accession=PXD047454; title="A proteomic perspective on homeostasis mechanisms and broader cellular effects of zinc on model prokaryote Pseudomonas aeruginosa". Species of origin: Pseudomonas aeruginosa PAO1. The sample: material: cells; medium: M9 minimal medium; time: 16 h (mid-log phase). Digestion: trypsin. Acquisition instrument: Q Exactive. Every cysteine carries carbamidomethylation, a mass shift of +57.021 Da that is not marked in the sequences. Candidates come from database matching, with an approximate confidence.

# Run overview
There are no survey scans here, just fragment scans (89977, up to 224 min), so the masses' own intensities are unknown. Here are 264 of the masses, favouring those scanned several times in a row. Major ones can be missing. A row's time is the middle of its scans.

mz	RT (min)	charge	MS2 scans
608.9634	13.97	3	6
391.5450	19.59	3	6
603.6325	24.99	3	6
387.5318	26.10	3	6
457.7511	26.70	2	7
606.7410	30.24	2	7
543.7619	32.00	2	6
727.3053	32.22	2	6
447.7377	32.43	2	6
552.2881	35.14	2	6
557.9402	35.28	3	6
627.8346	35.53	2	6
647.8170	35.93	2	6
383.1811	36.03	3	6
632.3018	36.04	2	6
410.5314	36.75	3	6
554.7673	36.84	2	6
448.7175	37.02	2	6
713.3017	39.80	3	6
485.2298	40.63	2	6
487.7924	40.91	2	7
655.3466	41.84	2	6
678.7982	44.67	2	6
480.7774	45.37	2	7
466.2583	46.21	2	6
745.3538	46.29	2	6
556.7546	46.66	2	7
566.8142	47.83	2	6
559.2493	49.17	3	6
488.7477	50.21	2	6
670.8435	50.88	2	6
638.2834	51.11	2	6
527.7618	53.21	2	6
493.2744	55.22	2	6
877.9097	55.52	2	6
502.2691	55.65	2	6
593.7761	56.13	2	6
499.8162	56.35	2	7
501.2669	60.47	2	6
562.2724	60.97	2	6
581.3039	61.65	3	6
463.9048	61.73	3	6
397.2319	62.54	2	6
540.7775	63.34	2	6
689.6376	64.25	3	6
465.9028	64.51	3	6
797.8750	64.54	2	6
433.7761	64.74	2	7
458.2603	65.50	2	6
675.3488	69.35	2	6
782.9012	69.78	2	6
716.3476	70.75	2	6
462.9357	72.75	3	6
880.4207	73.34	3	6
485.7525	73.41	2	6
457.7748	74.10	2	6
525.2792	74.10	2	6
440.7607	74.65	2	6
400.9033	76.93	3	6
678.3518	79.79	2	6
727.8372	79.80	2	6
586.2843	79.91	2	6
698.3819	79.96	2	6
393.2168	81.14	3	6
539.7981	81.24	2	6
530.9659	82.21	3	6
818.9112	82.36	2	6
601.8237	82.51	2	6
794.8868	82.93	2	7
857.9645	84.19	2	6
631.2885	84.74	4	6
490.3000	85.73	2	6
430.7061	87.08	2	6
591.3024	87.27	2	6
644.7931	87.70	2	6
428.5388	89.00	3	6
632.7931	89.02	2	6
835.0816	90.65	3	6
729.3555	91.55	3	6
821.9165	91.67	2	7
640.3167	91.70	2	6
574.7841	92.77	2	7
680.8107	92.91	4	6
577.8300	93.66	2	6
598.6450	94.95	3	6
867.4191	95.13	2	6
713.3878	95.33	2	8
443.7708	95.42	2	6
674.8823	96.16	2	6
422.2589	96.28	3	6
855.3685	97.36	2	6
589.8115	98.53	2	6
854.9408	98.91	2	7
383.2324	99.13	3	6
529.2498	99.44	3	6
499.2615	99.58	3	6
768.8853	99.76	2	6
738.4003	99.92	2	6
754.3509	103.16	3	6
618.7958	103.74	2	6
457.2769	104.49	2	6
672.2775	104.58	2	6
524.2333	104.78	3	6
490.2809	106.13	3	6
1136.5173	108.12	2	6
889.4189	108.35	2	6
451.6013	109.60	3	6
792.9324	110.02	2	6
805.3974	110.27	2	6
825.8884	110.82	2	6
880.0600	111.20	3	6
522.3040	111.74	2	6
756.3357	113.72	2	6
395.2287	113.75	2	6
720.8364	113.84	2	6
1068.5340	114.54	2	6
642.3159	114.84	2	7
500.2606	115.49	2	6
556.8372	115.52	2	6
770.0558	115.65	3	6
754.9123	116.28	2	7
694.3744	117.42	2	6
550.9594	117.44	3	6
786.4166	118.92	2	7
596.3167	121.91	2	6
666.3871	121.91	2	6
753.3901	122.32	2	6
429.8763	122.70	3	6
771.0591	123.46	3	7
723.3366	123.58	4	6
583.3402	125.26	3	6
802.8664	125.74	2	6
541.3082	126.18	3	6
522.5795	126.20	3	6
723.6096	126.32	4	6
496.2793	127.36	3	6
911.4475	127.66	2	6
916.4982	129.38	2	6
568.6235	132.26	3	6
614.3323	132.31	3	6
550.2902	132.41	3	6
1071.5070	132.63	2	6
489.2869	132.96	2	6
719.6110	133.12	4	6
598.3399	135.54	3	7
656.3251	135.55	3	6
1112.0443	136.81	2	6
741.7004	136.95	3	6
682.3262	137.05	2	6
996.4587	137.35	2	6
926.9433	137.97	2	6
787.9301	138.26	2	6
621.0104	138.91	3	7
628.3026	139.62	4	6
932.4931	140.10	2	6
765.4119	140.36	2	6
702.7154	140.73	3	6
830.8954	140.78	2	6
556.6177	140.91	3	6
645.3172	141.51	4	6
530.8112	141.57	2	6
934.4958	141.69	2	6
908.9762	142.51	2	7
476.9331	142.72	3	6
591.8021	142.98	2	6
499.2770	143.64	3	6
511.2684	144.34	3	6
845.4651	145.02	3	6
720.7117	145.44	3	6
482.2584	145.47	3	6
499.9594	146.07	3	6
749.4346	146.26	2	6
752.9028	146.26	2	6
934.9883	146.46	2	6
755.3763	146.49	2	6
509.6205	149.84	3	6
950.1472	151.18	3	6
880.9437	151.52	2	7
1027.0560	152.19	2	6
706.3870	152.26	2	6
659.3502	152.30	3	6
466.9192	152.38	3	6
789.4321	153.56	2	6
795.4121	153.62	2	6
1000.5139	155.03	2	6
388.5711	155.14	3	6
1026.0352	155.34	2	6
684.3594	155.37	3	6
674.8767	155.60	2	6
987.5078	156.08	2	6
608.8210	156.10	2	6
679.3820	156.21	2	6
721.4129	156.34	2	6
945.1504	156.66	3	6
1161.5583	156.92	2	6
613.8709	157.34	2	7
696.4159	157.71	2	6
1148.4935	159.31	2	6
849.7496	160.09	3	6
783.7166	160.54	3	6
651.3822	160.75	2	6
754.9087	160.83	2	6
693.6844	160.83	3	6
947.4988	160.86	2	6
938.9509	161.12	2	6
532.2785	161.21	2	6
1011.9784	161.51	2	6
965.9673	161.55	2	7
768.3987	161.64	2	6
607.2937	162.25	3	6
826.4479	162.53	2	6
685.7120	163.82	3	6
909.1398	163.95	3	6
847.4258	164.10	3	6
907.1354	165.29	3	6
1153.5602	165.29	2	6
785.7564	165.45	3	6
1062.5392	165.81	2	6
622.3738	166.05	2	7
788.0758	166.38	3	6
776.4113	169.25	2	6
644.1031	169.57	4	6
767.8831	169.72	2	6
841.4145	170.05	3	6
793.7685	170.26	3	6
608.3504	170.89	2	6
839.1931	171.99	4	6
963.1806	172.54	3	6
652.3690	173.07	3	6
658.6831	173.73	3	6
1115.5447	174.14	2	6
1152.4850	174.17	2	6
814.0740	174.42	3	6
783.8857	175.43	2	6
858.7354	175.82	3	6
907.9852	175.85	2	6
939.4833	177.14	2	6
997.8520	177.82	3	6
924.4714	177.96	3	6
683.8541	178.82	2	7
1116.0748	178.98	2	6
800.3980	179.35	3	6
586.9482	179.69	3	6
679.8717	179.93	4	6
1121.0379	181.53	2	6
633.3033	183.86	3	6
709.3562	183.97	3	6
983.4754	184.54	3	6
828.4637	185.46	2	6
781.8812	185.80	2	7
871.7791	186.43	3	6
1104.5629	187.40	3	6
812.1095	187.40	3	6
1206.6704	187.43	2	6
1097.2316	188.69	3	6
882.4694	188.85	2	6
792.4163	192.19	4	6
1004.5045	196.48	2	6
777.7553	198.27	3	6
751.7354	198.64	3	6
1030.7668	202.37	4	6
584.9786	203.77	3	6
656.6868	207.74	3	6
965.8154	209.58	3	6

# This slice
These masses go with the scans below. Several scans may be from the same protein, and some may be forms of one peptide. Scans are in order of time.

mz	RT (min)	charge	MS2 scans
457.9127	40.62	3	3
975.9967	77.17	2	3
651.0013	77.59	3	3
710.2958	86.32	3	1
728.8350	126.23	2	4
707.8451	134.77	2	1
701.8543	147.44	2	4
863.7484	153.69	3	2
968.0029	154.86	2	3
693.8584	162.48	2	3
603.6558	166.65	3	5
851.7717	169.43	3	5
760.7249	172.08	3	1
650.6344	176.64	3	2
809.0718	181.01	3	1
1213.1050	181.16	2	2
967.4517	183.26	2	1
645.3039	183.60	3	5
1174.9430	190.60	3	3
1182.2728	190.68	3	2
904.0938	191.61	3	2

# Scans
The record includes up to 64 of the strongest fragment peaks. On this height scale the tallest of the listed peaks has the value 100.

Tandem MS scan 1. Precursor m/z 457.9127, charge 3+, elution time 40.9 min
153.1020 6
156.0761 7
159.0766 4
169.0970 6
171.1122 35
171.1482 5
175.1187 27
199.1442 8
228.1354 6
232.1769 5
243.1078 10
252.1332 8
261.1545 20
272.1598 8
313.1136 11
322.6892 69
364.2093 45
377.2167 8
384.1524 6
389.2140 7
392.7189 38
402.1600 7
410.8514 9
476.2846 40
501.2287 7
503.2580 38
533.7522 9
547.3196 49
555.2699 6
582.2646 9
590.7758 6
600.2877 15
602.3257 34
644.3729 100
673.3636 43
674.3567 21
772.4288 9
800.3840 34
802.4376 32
Fragment matches: 171.15 (a2); 199.14 (b2); 243.11 (internal QGG); 252.13 (y5++); 261.15 (y3); 389.21 (y4); 402.16 (internal NDTA); 503.26 (y5); 602.33 (y6); 673.36 (y7); 772.43 (y8)
Match: VVNDTAVAVNQGGK
Estimated confidence: near certain, 99%
Close rivals: none found
Protein: Ribonucleoside-diphosphate reductase (nrdA, Q9I4I1)
Likely also present: IGTPAVTTR [z=2] - 171.11 (b2); 175.12 (y1); 272.16 (b3); 377.22 (y3); 476.28 (y4); 547.32 (y5); 644.37 (y6); 802.44 (y8)

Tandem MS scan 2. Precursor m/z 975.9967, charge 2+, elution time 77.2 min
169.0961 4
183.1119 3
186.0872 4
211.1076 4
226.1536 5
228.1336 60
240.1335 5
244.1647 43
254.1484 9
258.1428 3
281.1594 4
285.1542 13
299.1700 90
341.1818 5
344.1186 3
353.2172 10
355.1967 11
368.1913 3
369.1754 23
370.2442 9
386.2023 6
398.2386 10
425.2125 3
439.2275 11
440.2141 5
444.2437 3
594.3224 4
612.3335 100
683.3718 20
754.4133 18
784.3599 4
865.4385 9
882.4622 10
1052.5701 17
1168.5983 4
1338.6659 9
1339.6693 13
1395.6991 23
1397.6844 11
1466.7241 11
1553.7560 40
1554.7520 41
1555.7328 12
Fragment matches: 169.10 (internal AP); 186.09 (internal NA); 211.11 (b2-NH3); 226.15 (y2-H2O); 228.13 (b2); 240.13 (internal AAP); 244.16 (y2); 258.14 (internal AVS); 281.16 (b3-H2O); 285.15 (internal NAV); 299.17 (b3); 344.12 (internal GGND); 355.20 (y3-H2O); 368.19 (internal QAAP); 369.18 (internal PAAE); 370.24 (a4); 398.24 (b4); 444.24 (y4); 594.32 (y6-H2O); 612.33 (y6); 683.37 (y7); 754.41 (y8); 865.44 (y9-NH3); 882.46 (y9); 1052.57 (y11); 1338.67 (y14); 1339.67 (b15); 1395.70 (y15); 1466.72 (y16); 1553.76 (y17); 1554.75 (y17 M+1)
Match: LNAVSAGGNDGLQAAPAAEPK
Estimated confidence: near certain, 99%
Close rivals: none found
Protein: Ribonucleoside-diphosphate reductase (nrdA, Q9I4I1)

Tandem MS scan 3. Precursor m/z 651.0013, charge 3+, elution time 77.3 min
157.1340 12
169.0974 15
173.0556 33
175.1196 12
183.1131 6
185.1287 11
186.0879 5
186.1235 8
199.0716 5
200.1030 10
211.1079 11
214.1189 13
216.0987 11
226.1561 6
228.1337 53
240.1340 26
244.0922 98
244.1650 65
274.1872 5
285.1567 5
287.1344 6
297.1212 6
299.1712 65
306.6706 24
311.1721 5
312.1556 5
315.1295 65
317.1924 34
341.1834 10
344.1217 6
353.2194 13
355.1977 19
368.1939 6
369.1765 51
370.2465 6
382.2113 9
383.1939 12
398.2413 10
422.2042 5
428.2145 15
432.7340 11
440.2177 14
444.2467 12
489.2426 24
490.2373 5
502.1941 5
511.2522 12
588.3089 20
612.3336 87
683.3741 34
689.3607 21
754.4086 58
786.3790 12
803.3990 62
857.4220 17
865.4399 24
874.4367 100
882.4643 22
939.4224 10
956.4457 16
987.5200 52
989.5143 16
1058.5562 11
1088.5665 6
Same neutral mass as scan 2, in a different charge state and at about the same time. The peaks in common include scan 2's b3, b4, y2, y4, y6, y7, y8 and y9.
Fragment matches: 186.09 (internal AGG); 211.11 (b2-NH3); 216.10 (internal SAG); 226.16 (y2-H2O); 228.13 (b2); 240.13 (internal AAP); 244.17 (y2); 285.16 (internal NAV); 299.17 (b3); 306.67 (y6++); 311.17 (internal AAPA); 344.12 (internal GGND); 355.20 (y3-H2O); 368.19 (internal QAAP); 369.18 (internal PAAE); 370.25 (a4); 398.24 (b4); 432.73 (y9-H2O++); 444.25 (y4); 612.33 (y6); 683.37 (y7); 754.41 (y8); 865.44 (y9-NH3); 882.46 (y9); 939.42 (b11-NH3); 956.45 (b11)
Match: LNAVSAGGNDGLQAAPAAEPK
Estimated confidence: near certain, 99%
Close rivals: none found
Protein: Ribonucleoside-diphosphate reductase (nrdA, Q9I4I1)

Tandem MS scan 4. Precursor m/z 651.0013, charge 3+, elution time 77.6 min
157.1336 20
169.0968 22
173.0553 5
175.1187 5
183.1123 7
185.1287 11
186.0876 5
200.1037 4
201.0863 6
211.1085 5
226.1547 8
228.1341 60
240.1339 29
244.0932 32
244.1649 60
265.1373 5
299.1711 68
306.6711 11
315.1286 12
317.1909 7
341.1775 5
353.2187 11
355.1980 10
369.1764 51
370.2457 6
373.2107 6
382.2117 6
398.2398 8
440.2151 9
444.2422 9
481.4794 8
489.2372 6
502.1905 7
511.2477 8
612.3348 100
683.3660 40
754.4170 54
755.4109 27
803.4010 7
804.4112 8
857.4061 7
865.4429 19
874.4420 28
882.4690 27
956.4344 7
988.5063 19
The same precursor as scan 3 and at about the same time. Recurring here: that scan's b11, y2, y4, y6, y6++, y7, y8 and y9.
Fragment matches: 169.10 (internal AP); 173.06 (internal DG); 186.09 (internal NA); 200.10 (internal QA); 201.09 (internal AE); 211.11 (b2-NH3); 226.15 (y2-H2O); 228.13 (b2); 240.13 (internal AAP); 244.16 (y2); 299.17 (b3); 306.67 (y6++); 355.20 (y3-H2O); 369.18 (internal PAAE); 370.25 (a4); 373.21 (y3); 398.24 (b4); 444.24 (y4); 612.33 (y6); 683.37 (y7); 754.42 (y8); 865.44 (y9-NH3); 882.47 (y9); 956.43 (b11)
Match: LNAVSAGGNDGLQAAPAAEPK
Estimated confidence: near certain, 99%
Close rivals: none found
Protein: Ribonucleoside-diphosphate reductase (nrdA, Q9I4I1)

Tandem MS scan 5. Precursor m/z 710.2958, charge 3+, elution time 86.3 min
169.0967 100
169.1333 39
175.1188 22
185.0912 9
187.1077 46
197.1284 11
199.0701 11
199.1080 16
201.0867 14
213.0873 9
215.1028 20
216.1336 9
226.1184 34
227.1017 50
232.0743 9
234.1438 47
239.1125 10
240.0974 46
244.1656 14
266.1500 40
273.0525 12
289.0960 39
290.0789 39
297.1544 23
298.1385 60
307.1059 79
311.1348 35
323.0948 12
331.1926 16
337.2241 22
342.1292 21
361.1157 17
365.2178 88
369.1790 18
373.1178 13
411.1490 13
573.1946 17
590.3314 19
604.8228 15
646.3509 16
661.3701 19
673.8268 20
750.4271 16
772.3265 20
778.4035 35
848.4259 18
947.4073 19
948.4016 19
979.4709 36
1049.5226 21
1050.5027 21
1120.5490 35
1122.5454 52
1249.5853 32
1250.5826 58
Fragment matches: 169.10 (b2); 266.15 (b3); 289.10 (y2-H2O); 290.08 (y2-NH3); 297.15 (internal PQA); 307.11 (y2); 337.22 (a4); 361.12 (y3-NH3); 365.22 (b4); 373.12 (internal PDC); 573.19 (internal PDCEA); 590.33 (b6); 661.37 (b7); 1250.58 (b12)
Match: PAPVPQACSIDNPDCEACQ
Estimated confidence: very likely, 90%
Close rivals: none found
Protein: Ribonucleoside-diphosphate reductase (nrdA, Q9I4I1)

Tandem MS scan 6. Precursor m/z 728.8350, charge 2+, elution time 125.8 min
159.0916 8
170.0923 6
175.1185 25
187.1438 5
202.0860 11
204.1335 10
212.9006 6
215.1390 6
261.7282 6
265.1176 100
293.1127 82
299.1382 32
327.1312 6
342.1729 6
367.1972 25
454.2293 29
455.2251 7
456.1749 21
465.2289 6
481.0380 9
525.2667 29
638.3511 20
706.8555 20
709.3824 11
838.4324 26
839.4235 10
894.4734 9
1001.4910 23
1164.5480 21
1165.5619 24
Fragment matches: 204.13 (y2); 265.12 (a2); 293.11 (b2); 299.14 (internal YY-CO); 327.13 (internal YY); 367.20 (y3); 454.23 (y4); 456.17 (b3); 525.27 (y5); 638.35 (y6); 709.38 (y7); 838.43 (y8); 1001.49 (y9); 1164.55 (y10)
Match: YEYYEALASYGK
Estimated confidence: near certain, 99%
Close rivals: none found
Protein: Ribonucleoside-diphosphate reductase (nrdA, Q9I4I1)

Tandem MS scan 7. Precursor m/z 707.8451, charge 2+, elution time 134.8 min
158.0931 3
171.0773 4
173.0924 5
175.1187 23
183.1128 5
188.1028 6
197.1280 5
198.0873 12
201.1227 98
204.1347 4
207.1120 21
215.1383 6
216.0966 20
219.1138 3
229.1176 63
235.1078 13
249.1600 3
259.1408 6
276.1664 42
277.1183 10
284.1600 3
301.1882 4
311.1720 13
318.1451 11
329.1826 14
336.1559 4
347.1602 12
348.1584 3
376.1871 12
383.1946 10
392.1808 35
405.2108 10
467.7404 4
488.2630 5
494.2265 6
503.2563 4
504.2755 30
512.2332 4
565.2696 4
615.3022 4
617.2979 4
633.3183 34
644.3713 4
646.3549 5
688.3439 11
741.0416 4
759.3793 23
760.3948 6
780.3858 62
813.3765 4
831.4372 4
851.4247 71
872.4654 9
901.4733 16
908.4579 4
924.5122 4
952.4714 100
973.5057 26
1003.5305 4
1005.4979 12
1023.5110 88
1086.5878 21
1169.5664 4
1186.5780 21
Fragment matches: 158.09 (y1-NH3); 173.09 (internal AT); 175.12 (y1); 201.12 (a2); 207.11 (internal YA-CO); 219.11 (internal AF); 229.12 (b2); 235.11 (internal YA); 259.14 (y2-NH3); 276.17 (y2); 277.12 (internal FE); 318.15 (internal YAT-H2O); 336.16 (internal YAT); 376.19 (internal FEV); 392.18 (b3); 405.21 (y3); 503.26 (y9-H2O++); 504.28 (y4); 615.30 (y5-H2O); 617.30 (b6-H2O); 633.32 (y5); 780.39 (y6); 851.42 (y7); 952.47 (y8); 1005.50 (y9-H2O); 1023.51 (y9); 1186.58 (y10)
Match: DLYATAFEVETR
Estimated confidence: near certain, 99%
Close rivals: none found
Protein: Ribonucleoside-diphosphate reductase (nrdA, Q9I4I1)
Likely also present: NTILTLAAEHGFK [z=2] - 216.10 (b2); 329.18 (b3); 488.26 (y4); 688.34 (y6); 759.38 (y7); 872.47 (y8); 973.51 (y9); 1086.59 (y10)

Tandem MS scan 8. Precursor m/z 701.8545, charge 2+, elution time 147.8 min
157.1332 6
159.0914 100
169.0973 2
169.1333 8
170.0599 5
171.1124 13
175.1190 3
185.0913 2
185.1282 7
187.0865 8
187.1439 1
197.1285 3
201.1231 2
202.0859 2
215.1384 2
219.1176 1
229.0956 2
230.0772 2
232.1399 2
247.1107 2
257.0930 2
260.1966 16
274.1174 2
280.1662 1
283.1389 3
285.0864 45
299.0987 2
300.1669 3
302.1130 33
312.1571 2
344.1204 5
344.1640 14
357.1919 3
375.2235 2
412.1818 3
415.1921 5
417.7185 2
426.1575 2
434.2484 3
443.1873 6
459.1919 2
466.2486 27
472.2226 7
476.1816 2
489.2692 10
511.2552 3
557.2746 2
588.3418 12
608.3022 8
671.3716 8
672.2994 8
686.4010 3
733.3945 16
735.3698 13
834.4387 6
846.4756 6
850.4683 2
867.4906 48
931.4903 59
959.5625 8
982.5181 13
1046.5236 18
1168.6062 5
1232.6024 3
Fragment matches: 159.09 (imm(W)); 169.13 (internal PV-CO); 171.11 (b2); 197.13 (internal PV); 219.12 (internal VM[Oxidation]-CO); 230.08 (internal ND); 247.11 (internal VM[Oxidation]); 260.20 (y2); 274.12 (internal WD-CO); 302.11 (internal WD); 312.16 (internal DPV); 344.16 (internal PVM[Oxidation]); 357.19 (b3); 375.22 (y3); 417.72 (y7++); 434.25 (y8-CH4SO++); 459.19 (internal DPVM[Oxidation]); 466.25 (y8++); 472.22 (b4); 476.18 (internal M[Oxidation]VND); 489.27 (y4); 557.27 (internal PVM[Oxidation]VN); 588.34 (y5); 671.37 (y6-CH4SO); 672.30 (internal PVM[Oxidation]VND); 735.37 (y6); 834.44 (y7); 867.49 (y8-CH4SO); 931.49 (y8); 982.52 (y9-CH4SO); 1046.52 (y9); 1168.61 (y10-CH4SO); 1232.60 (y10)
Match: GLWDPVM[Oxidation]VNDLK
Estimated confidence: near certain, 99%
Close rivals: none found
Protein: Ribonucleoside-diphosphate reductase (nrdA, Q9I4I1)

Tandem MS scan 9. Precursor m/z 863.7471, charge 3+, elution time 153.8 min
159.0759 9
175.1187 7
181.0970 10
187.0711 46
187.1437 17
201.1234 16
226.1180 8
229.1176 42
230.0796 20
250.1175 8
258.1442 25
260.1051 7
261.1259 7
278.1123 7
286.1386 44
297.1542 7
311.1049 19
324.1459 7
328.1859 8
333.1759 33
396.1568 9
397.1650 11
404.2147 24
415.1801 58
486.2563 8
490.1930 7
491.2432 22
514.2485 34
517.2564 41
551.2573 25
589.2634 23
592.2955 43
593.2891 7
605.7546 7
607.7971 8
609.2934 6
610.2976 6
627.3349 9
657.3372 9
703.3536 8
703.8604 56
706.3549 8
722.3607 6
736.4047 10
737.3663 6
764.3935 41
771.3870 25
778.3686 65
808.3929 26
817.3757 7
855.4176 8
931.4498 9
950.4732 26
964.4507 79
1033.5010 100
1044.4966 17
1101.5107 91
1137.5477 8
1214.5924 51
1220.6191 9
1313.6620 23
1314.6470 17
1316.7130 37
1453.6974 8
Fragment matches: 261.13 (b2); 490.19 (b4); 517.26 (y9++); 589.26 (b5); 609.29 (y5); 610.30 (y11++); 737.37 (y6); 808.39 (y7); 817.38 (b7); 1033.50 (y9); 1044.50 (b9)
Match: M[Oxidation]LDNVIDINYYSVPQAQNSNFK
Estimated confidence: very likely, 90%
Close rivals: none found
Protein: Ribonucleoside-diphosphate reductase (nrdA, Q9I4I1)

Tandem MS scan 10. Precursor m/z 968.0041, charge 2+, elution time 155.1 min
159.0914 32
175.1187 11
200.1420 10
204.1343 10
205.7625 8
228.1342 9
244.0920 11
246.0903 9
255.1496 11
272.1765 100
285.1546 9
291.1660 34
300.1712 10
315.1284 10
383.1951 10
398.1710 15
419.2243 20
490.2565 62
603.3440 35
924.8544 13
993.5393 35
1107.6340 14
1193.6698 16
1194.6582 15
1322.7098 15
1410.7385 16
Fragment matches: 159.09 (imm(W)); 204.13 (y2); 228.13 (internal LN); 244.09 (internal DQ); 272.18 (a2); 291.17 (y3); 300.17 (b2); 315.13 (internal DQA); 419.22 (y5); 490.26 (y6); 603.34 (y7); 993.54 (y10); 1193.67 (y12)
Match: WIDQAQSLNLYIAGASGK
Estimated confidence: very likely, 90%
Close rivals: none found
Protein: Ribonucleoside-diphosphate reductase (nrdA, Q9I4I1)

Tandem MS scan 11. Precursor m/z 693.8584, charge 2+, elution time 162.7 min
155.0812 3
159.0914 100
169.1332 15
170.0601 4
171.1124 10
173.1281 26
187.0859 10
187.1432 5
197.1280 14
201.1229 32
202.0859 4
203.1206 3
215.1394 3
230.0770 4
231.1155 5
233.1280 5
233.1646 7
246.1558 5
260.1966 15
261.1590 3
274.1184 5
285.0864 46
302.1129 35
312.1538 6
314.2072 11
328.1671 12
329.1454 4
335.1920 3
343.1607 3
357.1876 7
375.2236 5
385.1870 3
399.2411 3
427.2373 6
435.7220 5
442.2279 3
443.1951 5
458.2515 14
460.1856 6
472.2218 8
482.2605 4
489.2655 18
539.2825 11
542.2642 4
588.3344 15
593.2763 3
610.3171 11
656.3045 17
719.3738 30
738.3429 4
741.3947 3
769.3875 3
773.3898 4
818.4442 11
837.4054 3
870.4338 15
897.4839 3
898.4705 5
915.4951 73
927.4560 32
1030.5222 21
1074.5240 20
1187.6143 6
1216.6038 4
Relative to scan 8, this peptide measures about 15.99 Da lighter. The peaks in common include that scan's b2, b3, b4, y2, y3, y4 and y5. Shifted by that mass, divided by the ion's charge: scan 8's y6 to 719.37, y7 to 818.44, y8 to 915.50, y8++ to 458.25, y9 to 1030.52.
Fragment matches: 159.09 (imm(W)); 169.13 (internal PV-CO); 171.11 (b2); 197.13 (internal PV); 203.12 (internal VM-CO); 230.08 (internal ND); 231.12 (internal VM); 260.20 (y2); 274.12 (internal WD-CO); 302.11 (internal WD); 312.15 (internal DPV); 328.17 (internal PVM); 329.15 (internal VND); 343.16 (internal NDL); 357.19 (b3); 375.22 (y3); 427.24 (internal PVMV); 442.23 (internal VNDL); 443.20 (internal DPVM); 458.25 (y8++); 460.19 (internal MVND); 472.22 (b4); 489.27 (y4); 588.33 (y5); 656.30 (internal PVMVND); 719.37 (y6); 818.44 (y7); 897.48 (y8-H2O); 898.47 (y8-NH3); 915.50 (y8); 1030.52 (y9); 1216.60 (y10)
Match: GLWDPVMVNDLK
Estimated confidence: near certain, 99%
Close rivals: none found
Protein: Ribonucleoside-diphosphate reductase (nrdA, Q9I4I1)

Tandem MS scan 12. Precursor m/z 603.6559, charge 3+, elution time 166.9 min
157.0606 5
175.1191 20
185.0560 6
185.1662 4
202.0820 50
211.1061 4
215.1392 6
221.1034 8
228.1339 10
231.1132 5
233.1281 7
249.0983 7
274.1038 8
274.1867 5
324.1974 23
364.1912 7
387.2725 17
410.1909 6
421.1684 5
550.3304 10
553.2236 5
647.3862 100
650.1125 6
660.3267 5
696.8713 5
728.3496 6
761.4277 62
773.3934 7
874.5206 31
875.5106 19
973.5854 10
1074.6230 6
Fragment matches: 175.12 (y1); 185.06 (b2-NH3); 202.08 (b2); 228.13 (internal NL); 274.10 (internal SGE); 274.19 (y2); 324.20 (y5++); 387.27 (y3); 421.17 (internal SGEF); 550.33 (y4); 647.39 (y5); 761.43 (y6); 874.52 (y7); 973.59 (y8); 1074.62 (y9)
Match: SNLSGEFTVINPYLVR
Estimated confidence: near certain, 99%
Close rivals: none found
Protein: Ribonucleoside-diphosphate reductase (nrdA, Q9I4I1)

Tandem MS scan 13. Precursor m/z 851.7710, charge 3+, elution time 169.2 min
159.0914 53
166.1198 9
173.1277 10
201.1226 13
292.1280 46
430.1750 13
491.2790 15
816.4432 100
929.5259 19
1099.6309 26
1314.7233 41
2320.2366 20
Fragment matches: 159.09 (imm(W)); 173.13 (internal SL-CO); 201.12 (internal SL); 292.13 (b3); 491.28 (y4); 816.44 (y7); 929.53 (y8); 1099.63 (y10); 1314.72 (y12)
Match: GAYQTFQGSLWSQGILPIDSEKK
Estimated confidence: very likely, 90%
Close rivals: none found
Protein: Ribonucleoside-diphosphate reductase (nrdA, Q9I4I1)

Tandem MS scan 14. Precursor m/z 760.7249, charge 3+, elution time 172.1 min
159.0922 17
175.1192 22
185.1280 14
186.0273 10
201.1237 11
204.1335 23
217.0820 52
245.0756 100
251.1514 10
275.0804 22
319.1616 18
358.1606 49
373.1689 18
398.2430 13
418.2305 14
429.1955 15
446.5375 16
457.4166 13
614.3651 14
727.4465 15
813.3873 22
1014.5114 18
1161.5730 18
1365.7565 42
Fragment matches: 185.13 (internal IA); 201.12 (internal SI); 204.13 (y2); 217.08 (a2); 245.08 (b2); 251.15 (internal HI); 275.08 (internal CN); 319.16 (y3); 358.16 (b3); 418.23 (y4); 429.20 (b4); 1365.76 (y13)
Match: DEIAVCNLGSINLVNHIVDGK
Estimated confidence: very likely, 90%
Close rivals: none found
Protein: Ribonucleoside-diphosphate reductase (nrdA, Q9I4I1)

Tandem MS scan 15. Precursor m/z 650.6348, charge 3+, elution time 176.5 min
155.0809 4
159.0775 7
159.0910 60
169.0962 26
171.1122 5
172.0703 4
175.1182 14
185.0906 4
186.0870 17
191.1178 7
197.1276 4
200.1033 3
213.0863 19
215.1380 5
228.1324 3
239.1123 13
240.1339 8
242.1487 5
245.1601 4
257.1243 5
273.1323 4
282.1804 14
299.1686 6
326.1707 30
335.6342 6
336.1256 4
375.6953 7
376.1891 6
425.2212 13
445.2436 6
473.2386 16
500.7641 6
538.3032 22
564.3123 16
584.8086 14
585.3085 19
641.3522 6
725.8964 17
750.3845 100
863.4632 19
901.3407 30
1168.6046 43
Fragment matches: 159.09 (imm(W)); 185.09 (internal PD-CO); 186.09 (internal AN); 213.09 (internal PD); 239.11 (b2); 326.17 (internal IPD); 336.13 (b3-H2O); 375.70 (y6++); 425.22 (y3); 473.24 (internal PDLF); 538.30 (y4); 750.38 (y6); 863.46 (y7); 901.34 (b8)
Match: THDM[Oxidation]NTANWIPDLFMK
Estimated confidence: very likely, 90%
Close rivals: none found
Protein: Ribonucleoside-diphosphate reductase (nrdA, Q9I4I1)
Likely also present: AGIGQAPALPAHLADLFER [z=3] - 175.12 (y1); 242.15 (b3); 299.17 (b4); 564.31 (y4); 1168.60 (y10)

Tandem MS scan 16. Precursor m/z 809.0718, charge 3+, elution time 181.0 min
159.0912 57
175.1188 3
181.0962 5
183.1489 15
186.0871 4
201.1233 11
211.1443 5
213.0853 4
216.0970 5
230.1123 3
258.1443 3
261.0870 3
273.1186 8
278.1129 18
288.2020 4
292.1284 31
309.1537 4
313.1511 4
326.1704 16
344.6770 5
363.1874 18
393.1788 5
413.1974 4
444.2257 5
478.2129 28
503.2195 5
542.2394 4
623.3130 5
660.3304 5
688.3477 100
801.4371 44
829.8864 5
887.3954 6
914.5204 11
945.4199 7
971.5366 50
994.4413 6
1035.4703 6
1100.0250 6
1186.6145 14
Against scan 13, this peptide measures about 128.10 Da lighter. Shared peaks include scan 13's b3. Shifted by that mass: scan 13's y4 to 363.19 (y3 here), y7 to 688.35 (y6 here), y8 to 801.44 (y7 here), y10 to 971.54 (y9 here), y12 to 1186.61 (y11 here).
Fragment matches: 159.09 (imm(W)); 183.15 (internal LP-CO); 186.09 (internal QG); 201.12 (internal SL); 211.14 (internal LP); 216.10 (internal SQ); 230.11 (internal QT); 258.14 (y2-H2O); 273.12 (internal QGS); 292.13 (b3); 326.17 (internal PID); 344.68 (y6++); 363.19 (y3); 393.18 (internal YQT); 444.23 (internal GSLW); 478.21 (y4); 503.22 (b5-H2O); 688.35 (y6); 801.44 (y7); 914.52 (y8); 971.54 (y9); 1035.47 (b10-H2O); 1186.61 (y11)
Match: GAYQTFQGSLWSQGILPIDSEK
Estimated confidence: very likely, 90%
Close rivals: none found
Protein: Ribonucleoside-diphosphate reductase (nrdA, Q9I4I1)

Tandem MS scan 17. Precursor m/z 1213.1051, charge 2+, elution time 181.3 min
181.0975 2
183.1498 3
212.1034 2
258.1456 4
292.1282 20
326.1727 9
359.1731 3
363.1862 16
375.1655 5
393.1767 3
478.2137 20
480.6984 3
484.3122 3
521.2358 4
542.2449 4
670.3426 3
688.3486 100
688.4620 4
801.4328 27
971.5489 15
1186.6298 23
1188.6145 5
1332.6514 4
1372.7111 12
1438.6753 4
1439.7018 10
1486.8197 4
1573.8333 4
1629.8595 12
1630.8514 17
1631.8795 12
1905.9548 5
The same neutral mass as scan 16, in a different charge state and at about the same time. Shared peaks include that scan's b3, y3, y4, y6, y7, y9 and y11.
Fragment matches: 258.15 (y2-H2O); 292.13 (b3); 326.17 (internal PID); 363.19 (y3); 375.17 (internal YQT-H2O); 393.18 (internal YQT); 478.21 (y4); 521.24 (b5); 542.24 (internal PIDSE); 670.34 (y6-H2O); 688.35 (y6); 801.43 (y7); 971.55 (y9); 1186.63 (y11); 1372.71 (y12); 1629.86 (y15); 1630.85 (y15 M+1)
Match: GAYQTFQGSLWSQGILPIDSEK
Estimated confidence: likely, 80%
Close rivals: GAYTQFQGSLWSQGILPIDSEK - long shot, 10%
Protein: Ribonucleoside-diphosphate reductase (nrdA, Q9I4I1), if the peptide is right

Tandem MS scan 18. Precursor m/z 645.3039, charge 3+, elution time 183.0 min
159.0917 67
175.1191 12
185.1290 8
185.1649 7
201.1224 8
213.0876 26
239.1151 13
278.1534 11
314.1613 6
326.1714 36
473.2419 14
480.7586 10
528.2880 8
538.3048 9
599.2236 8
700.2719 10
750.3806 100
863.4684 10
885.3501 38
Compared with scan 15, the neutral mass is about 15.99 Da lighter. Recurring here: that scan's b2, y4, y6 and y7. Moved by the same mass: scan 15's b8 to 885.35.
Fragment matches: 159.09 (imm(W)); 213.09 (internal PD); 239.12 (b2); 278.15 (y2); 326.17 (internal IPD); 473.24 (internal PDLF); 538.30 (y4); 599.22 (b5); 700.27 (b6); 750.38 (y6); 863.47 (y7); 885.35 (b8)
Match: THDMNTANWIPDLFMK
Estimated confidence: near certain, 99%
Close rivals: none found
Protein: Ribonucleoside-diphosphate reductase (nrdA, Q9I4I1)

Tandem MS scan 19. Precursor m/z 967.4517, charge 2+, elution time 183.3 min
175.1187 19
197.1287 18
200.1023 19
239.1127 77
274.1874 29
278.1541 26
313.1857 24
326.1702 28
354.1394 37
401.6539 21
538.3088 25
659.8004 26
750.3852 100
Same neutral mass as scan 18, in a different charge state and at about the same time. Recurring here: scan 18's b2, y2, y4 and y6.
Fragment matches: 239.11 (b2); 278.15 (y2); 326.17 (internal IPD); 354.14 (b3); 538.31 (y4); 750.39 (y6)
Match: THDMNTANWIPDLFMK
Estimated confidence: very likely, 90%
Close rivals: none found
Protein: Ribonucleoside-diphosphate reductase (nrdA, Q9I4I1)

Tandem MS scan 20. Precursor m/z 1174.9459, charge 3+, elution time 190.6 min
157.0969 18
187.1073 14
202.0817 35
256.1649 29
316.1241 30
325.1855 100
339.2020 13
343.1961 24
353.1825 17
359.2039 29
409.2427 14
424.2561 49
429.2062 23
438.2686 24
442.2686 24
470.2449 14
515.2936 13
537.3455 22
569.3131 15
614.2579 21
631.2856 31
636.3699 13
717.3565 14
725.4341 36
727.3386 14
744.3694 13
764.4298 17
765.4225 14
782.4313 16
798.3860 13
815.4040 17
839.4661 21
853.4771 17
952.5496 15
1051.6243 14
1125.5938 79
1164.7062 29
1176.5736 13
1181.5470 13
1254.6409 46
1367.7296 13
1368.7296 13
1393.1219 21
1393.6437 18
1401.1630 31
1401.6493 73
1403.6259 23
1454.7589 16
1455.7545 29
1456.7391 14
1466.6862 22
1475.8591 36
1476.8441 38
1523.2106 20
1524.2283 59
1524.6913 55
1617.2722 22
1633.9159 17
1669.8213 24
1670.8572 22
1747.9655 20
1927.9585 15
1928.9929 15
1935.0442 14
Fragment matches: 202.08 (b2); 256.16 (internal AIA); 316.12 (b3); 409.24 (y3); 429.21 (b4); 614.26 (b6-NH3); 631.29 (b6); 636.37 (y5); 717.36 (internal PTYQNL); 727.34 (b7-NH3); 744.37 (b7); 764.43 (y6); 798.39 (b8-NH3); 815.40 (b8); 1125.59 (y9); 1254.64 (y10); 1367.73 (y11); 1368.73 (y11 M+1); 1454.76 (y12); 1669.82 (y14)
Match: NSNIMAIAPTATIANITGVSQSIEPTYQNLYVK
Estimated confidence: very likely, 90%
Close rivals: none found
Protein: Ribonucleoside-diphosphate reductase (nrdA, Q9I4I1)

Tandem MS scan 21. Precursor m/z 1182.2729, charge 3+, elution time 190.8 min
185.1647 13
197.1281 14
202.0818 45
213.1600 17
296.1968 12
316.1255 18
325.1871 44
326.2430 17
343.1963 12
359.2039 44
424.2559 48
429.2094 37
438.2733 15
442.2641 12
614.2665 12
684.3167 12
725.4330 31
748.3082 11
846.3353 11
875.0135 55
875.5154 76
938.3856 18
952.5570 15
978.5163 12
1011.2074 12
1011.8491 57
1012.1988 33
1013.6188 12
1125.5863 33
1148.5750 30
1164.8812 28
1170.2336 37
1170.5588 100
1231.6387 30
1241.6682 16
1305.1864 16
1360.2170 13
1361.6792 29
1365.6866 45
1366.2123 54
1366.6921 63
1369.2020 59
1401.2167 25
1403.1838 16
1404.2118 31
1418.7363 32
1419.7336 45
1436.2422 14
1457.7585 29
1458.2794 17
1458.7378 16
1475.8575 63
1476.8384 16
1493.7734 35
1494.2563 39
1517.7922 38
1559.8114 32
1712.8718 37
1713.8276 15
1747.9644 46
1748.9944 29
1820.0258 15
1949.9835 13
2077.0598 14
Fragment matches: 202.08 (b2); 316.13 (b3); 429.21 (b4); 614.27 (b6-NH3); 1125.59 (y9); 1365.69 (y25++); 1401.22 (y26++); 1457.76 (y27++); 1458.74 (y12-H2O)
Match: NSNIMAIAPTATIANITGVSQSIEPTYQNLYVK with a sodium ion in place of a proton (+21.982 Da); the site is not settled
Estimated confidence: toss-up, 40%
Close rivals: none of these - toss-up, 60%
Protein: Ribonucleoside-diphosphate reductase (nrdA, Q9I4I1), if the peptide is right

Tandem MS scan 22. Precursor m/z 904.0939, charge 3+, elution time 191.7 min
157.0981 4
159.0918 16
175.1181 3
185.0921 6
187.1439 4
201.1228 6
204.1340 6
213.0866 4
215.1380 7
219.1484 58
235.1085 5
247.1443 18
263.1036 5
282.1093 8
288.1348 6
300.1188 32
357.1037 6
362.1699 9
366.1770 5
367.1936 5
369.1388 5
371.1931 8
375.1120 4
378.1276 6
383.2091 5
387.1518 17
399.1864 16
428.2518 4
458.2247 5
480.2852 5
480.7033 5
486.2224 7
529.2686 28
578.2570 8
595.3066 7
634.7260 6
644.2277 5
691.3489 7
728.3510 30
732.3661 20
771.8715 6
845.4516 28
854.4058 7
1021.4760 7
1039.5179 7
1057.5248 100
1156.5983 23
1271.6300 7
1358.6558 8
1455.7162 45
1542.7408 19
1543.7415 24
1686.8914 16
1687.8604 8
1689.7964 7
Fragment matches: 157.10 (internal SP-CO); 159.09 (imm(W)); 185.09 (internal SP); 187.14 (internal TL-CO); 204.13 (y2); 213.09 (internal PD); 215.14 (internal TL); 219.15 (a2); 235.11 (internal FS); 247.14 (b2); 263.10 (internal FD); 282.11 (internal PSD-H2O); 288.13 (internal WT); 300.12 (internal PSD); 362.17 (b3); 366.18 (internal DLH); 367.19 (y3); 375.11 (internal DDGS); 378.13 (internal FDD); 387.15 (internal SPSD); 399.19 (internal PSDV); 480.29 (y4); 529.27 (y9++); 578.26 (internal PDLHD); 595.31 (y5); 728.35 (y13++); 732.37 (y6); 771.87 (y14++); 845.45 (y7); 1021.48 (b9); 1039.52 (y9-H2O); 1057.52 (y9); 1156.60 (y10); 1271.63 (y11); 1358.66 (y12); 1455.72 (y13); 1542.74 (y14); 1543.74 (y14 M+1); 1689.80 (y15)
Match: VFDDGSWTLFSPSDVPDLHDLYGK
Estimated confidence: near certain, 99%
Close rivals: none found
Protein: Ribonucleoside-diphosphate reductase (nrdA, Q9I4I1)

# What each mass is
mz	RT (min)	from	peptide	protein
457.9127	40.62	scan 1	VVNDTAVAVNQGGK	nrdA
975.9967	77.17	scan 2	LNAVSAGGNDGLQAAPAAEPK	nrdA
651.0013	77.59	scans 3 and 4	LNAVSAGGNDGLQAAPAAEPK	nrdA
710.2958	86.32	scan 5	PAPVPQACSIDNPDCEACQ	nrdA
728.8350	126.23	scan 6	YEYYEALASYGK	nrdA
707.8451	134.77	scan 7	DLYATAFEVETR	nrdA
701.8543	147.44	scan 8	GLWDPVM[Oxidation]VNDLK	nrdA
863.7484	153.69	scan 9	M[Oxidation]LDNVIDINYYSVPQAQNSNFK	nrdA
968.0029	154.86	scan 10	WIDQAQSLNLYIAGASGK	nrdA
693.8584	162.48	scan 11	GLWDPVMVNDLK	nrdA
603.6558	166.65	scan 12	SNLSGEFTVINPYLVR	nrdA
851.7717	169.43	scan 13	GAYQTFQGSLWSQGILPIDSEKK	nrdA
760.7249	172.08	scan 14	DEIAVCNLGSINLVNHIVDGK	nrdA
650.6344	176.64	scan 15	THDM[Oxidation]NTANWIPDLFMK	nrdA
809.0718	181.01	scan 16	GAYQTFQGSLWSQGILPIDSEK	nrdA
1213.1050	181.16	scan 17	GAYQTFQGSLWSQGILPIDSEK (uncertain)	nrdA, if the peptide is right
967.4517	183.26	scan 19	THDMNTANWIPDLFMK	nrdA
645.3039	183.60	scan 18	THDMNTANWIPDLFMK	nrdA
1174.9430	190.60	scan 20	NSNIMAIAPTATIANITGVSQSIEPTYQNLYVK	nrdA
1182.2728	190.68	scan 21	NSNIMAIAPTATIANITGVSQSIEPTYQNLYVK, carrying a sodium ion in place of a proton (+21.982 Da) at an undetermined site (only a guess)	nrdA, if the peptide is right
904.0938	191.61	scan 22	VFDDGSWTLFSPSDVPDLHDLYGK	nrdA

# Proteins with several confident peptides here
- Scans 1, 2, 3, 4, 5, 6, 7, 8, 9, 10, 11, 12, 13, 14, 15, 16, 18, 19, 20 and 22: 15 peptides of Ribonucleoside-diphosphate reductase (nrdA, Q9I4I1). These scans cover residues 432-445, 478-493, 495-518, 524-535, 597-617, 633-654, 708-730, 763-811, 817-828, 846-857, 869-886 and 924-963 of its 963 residues. Scans 17 and 21 may belong here too.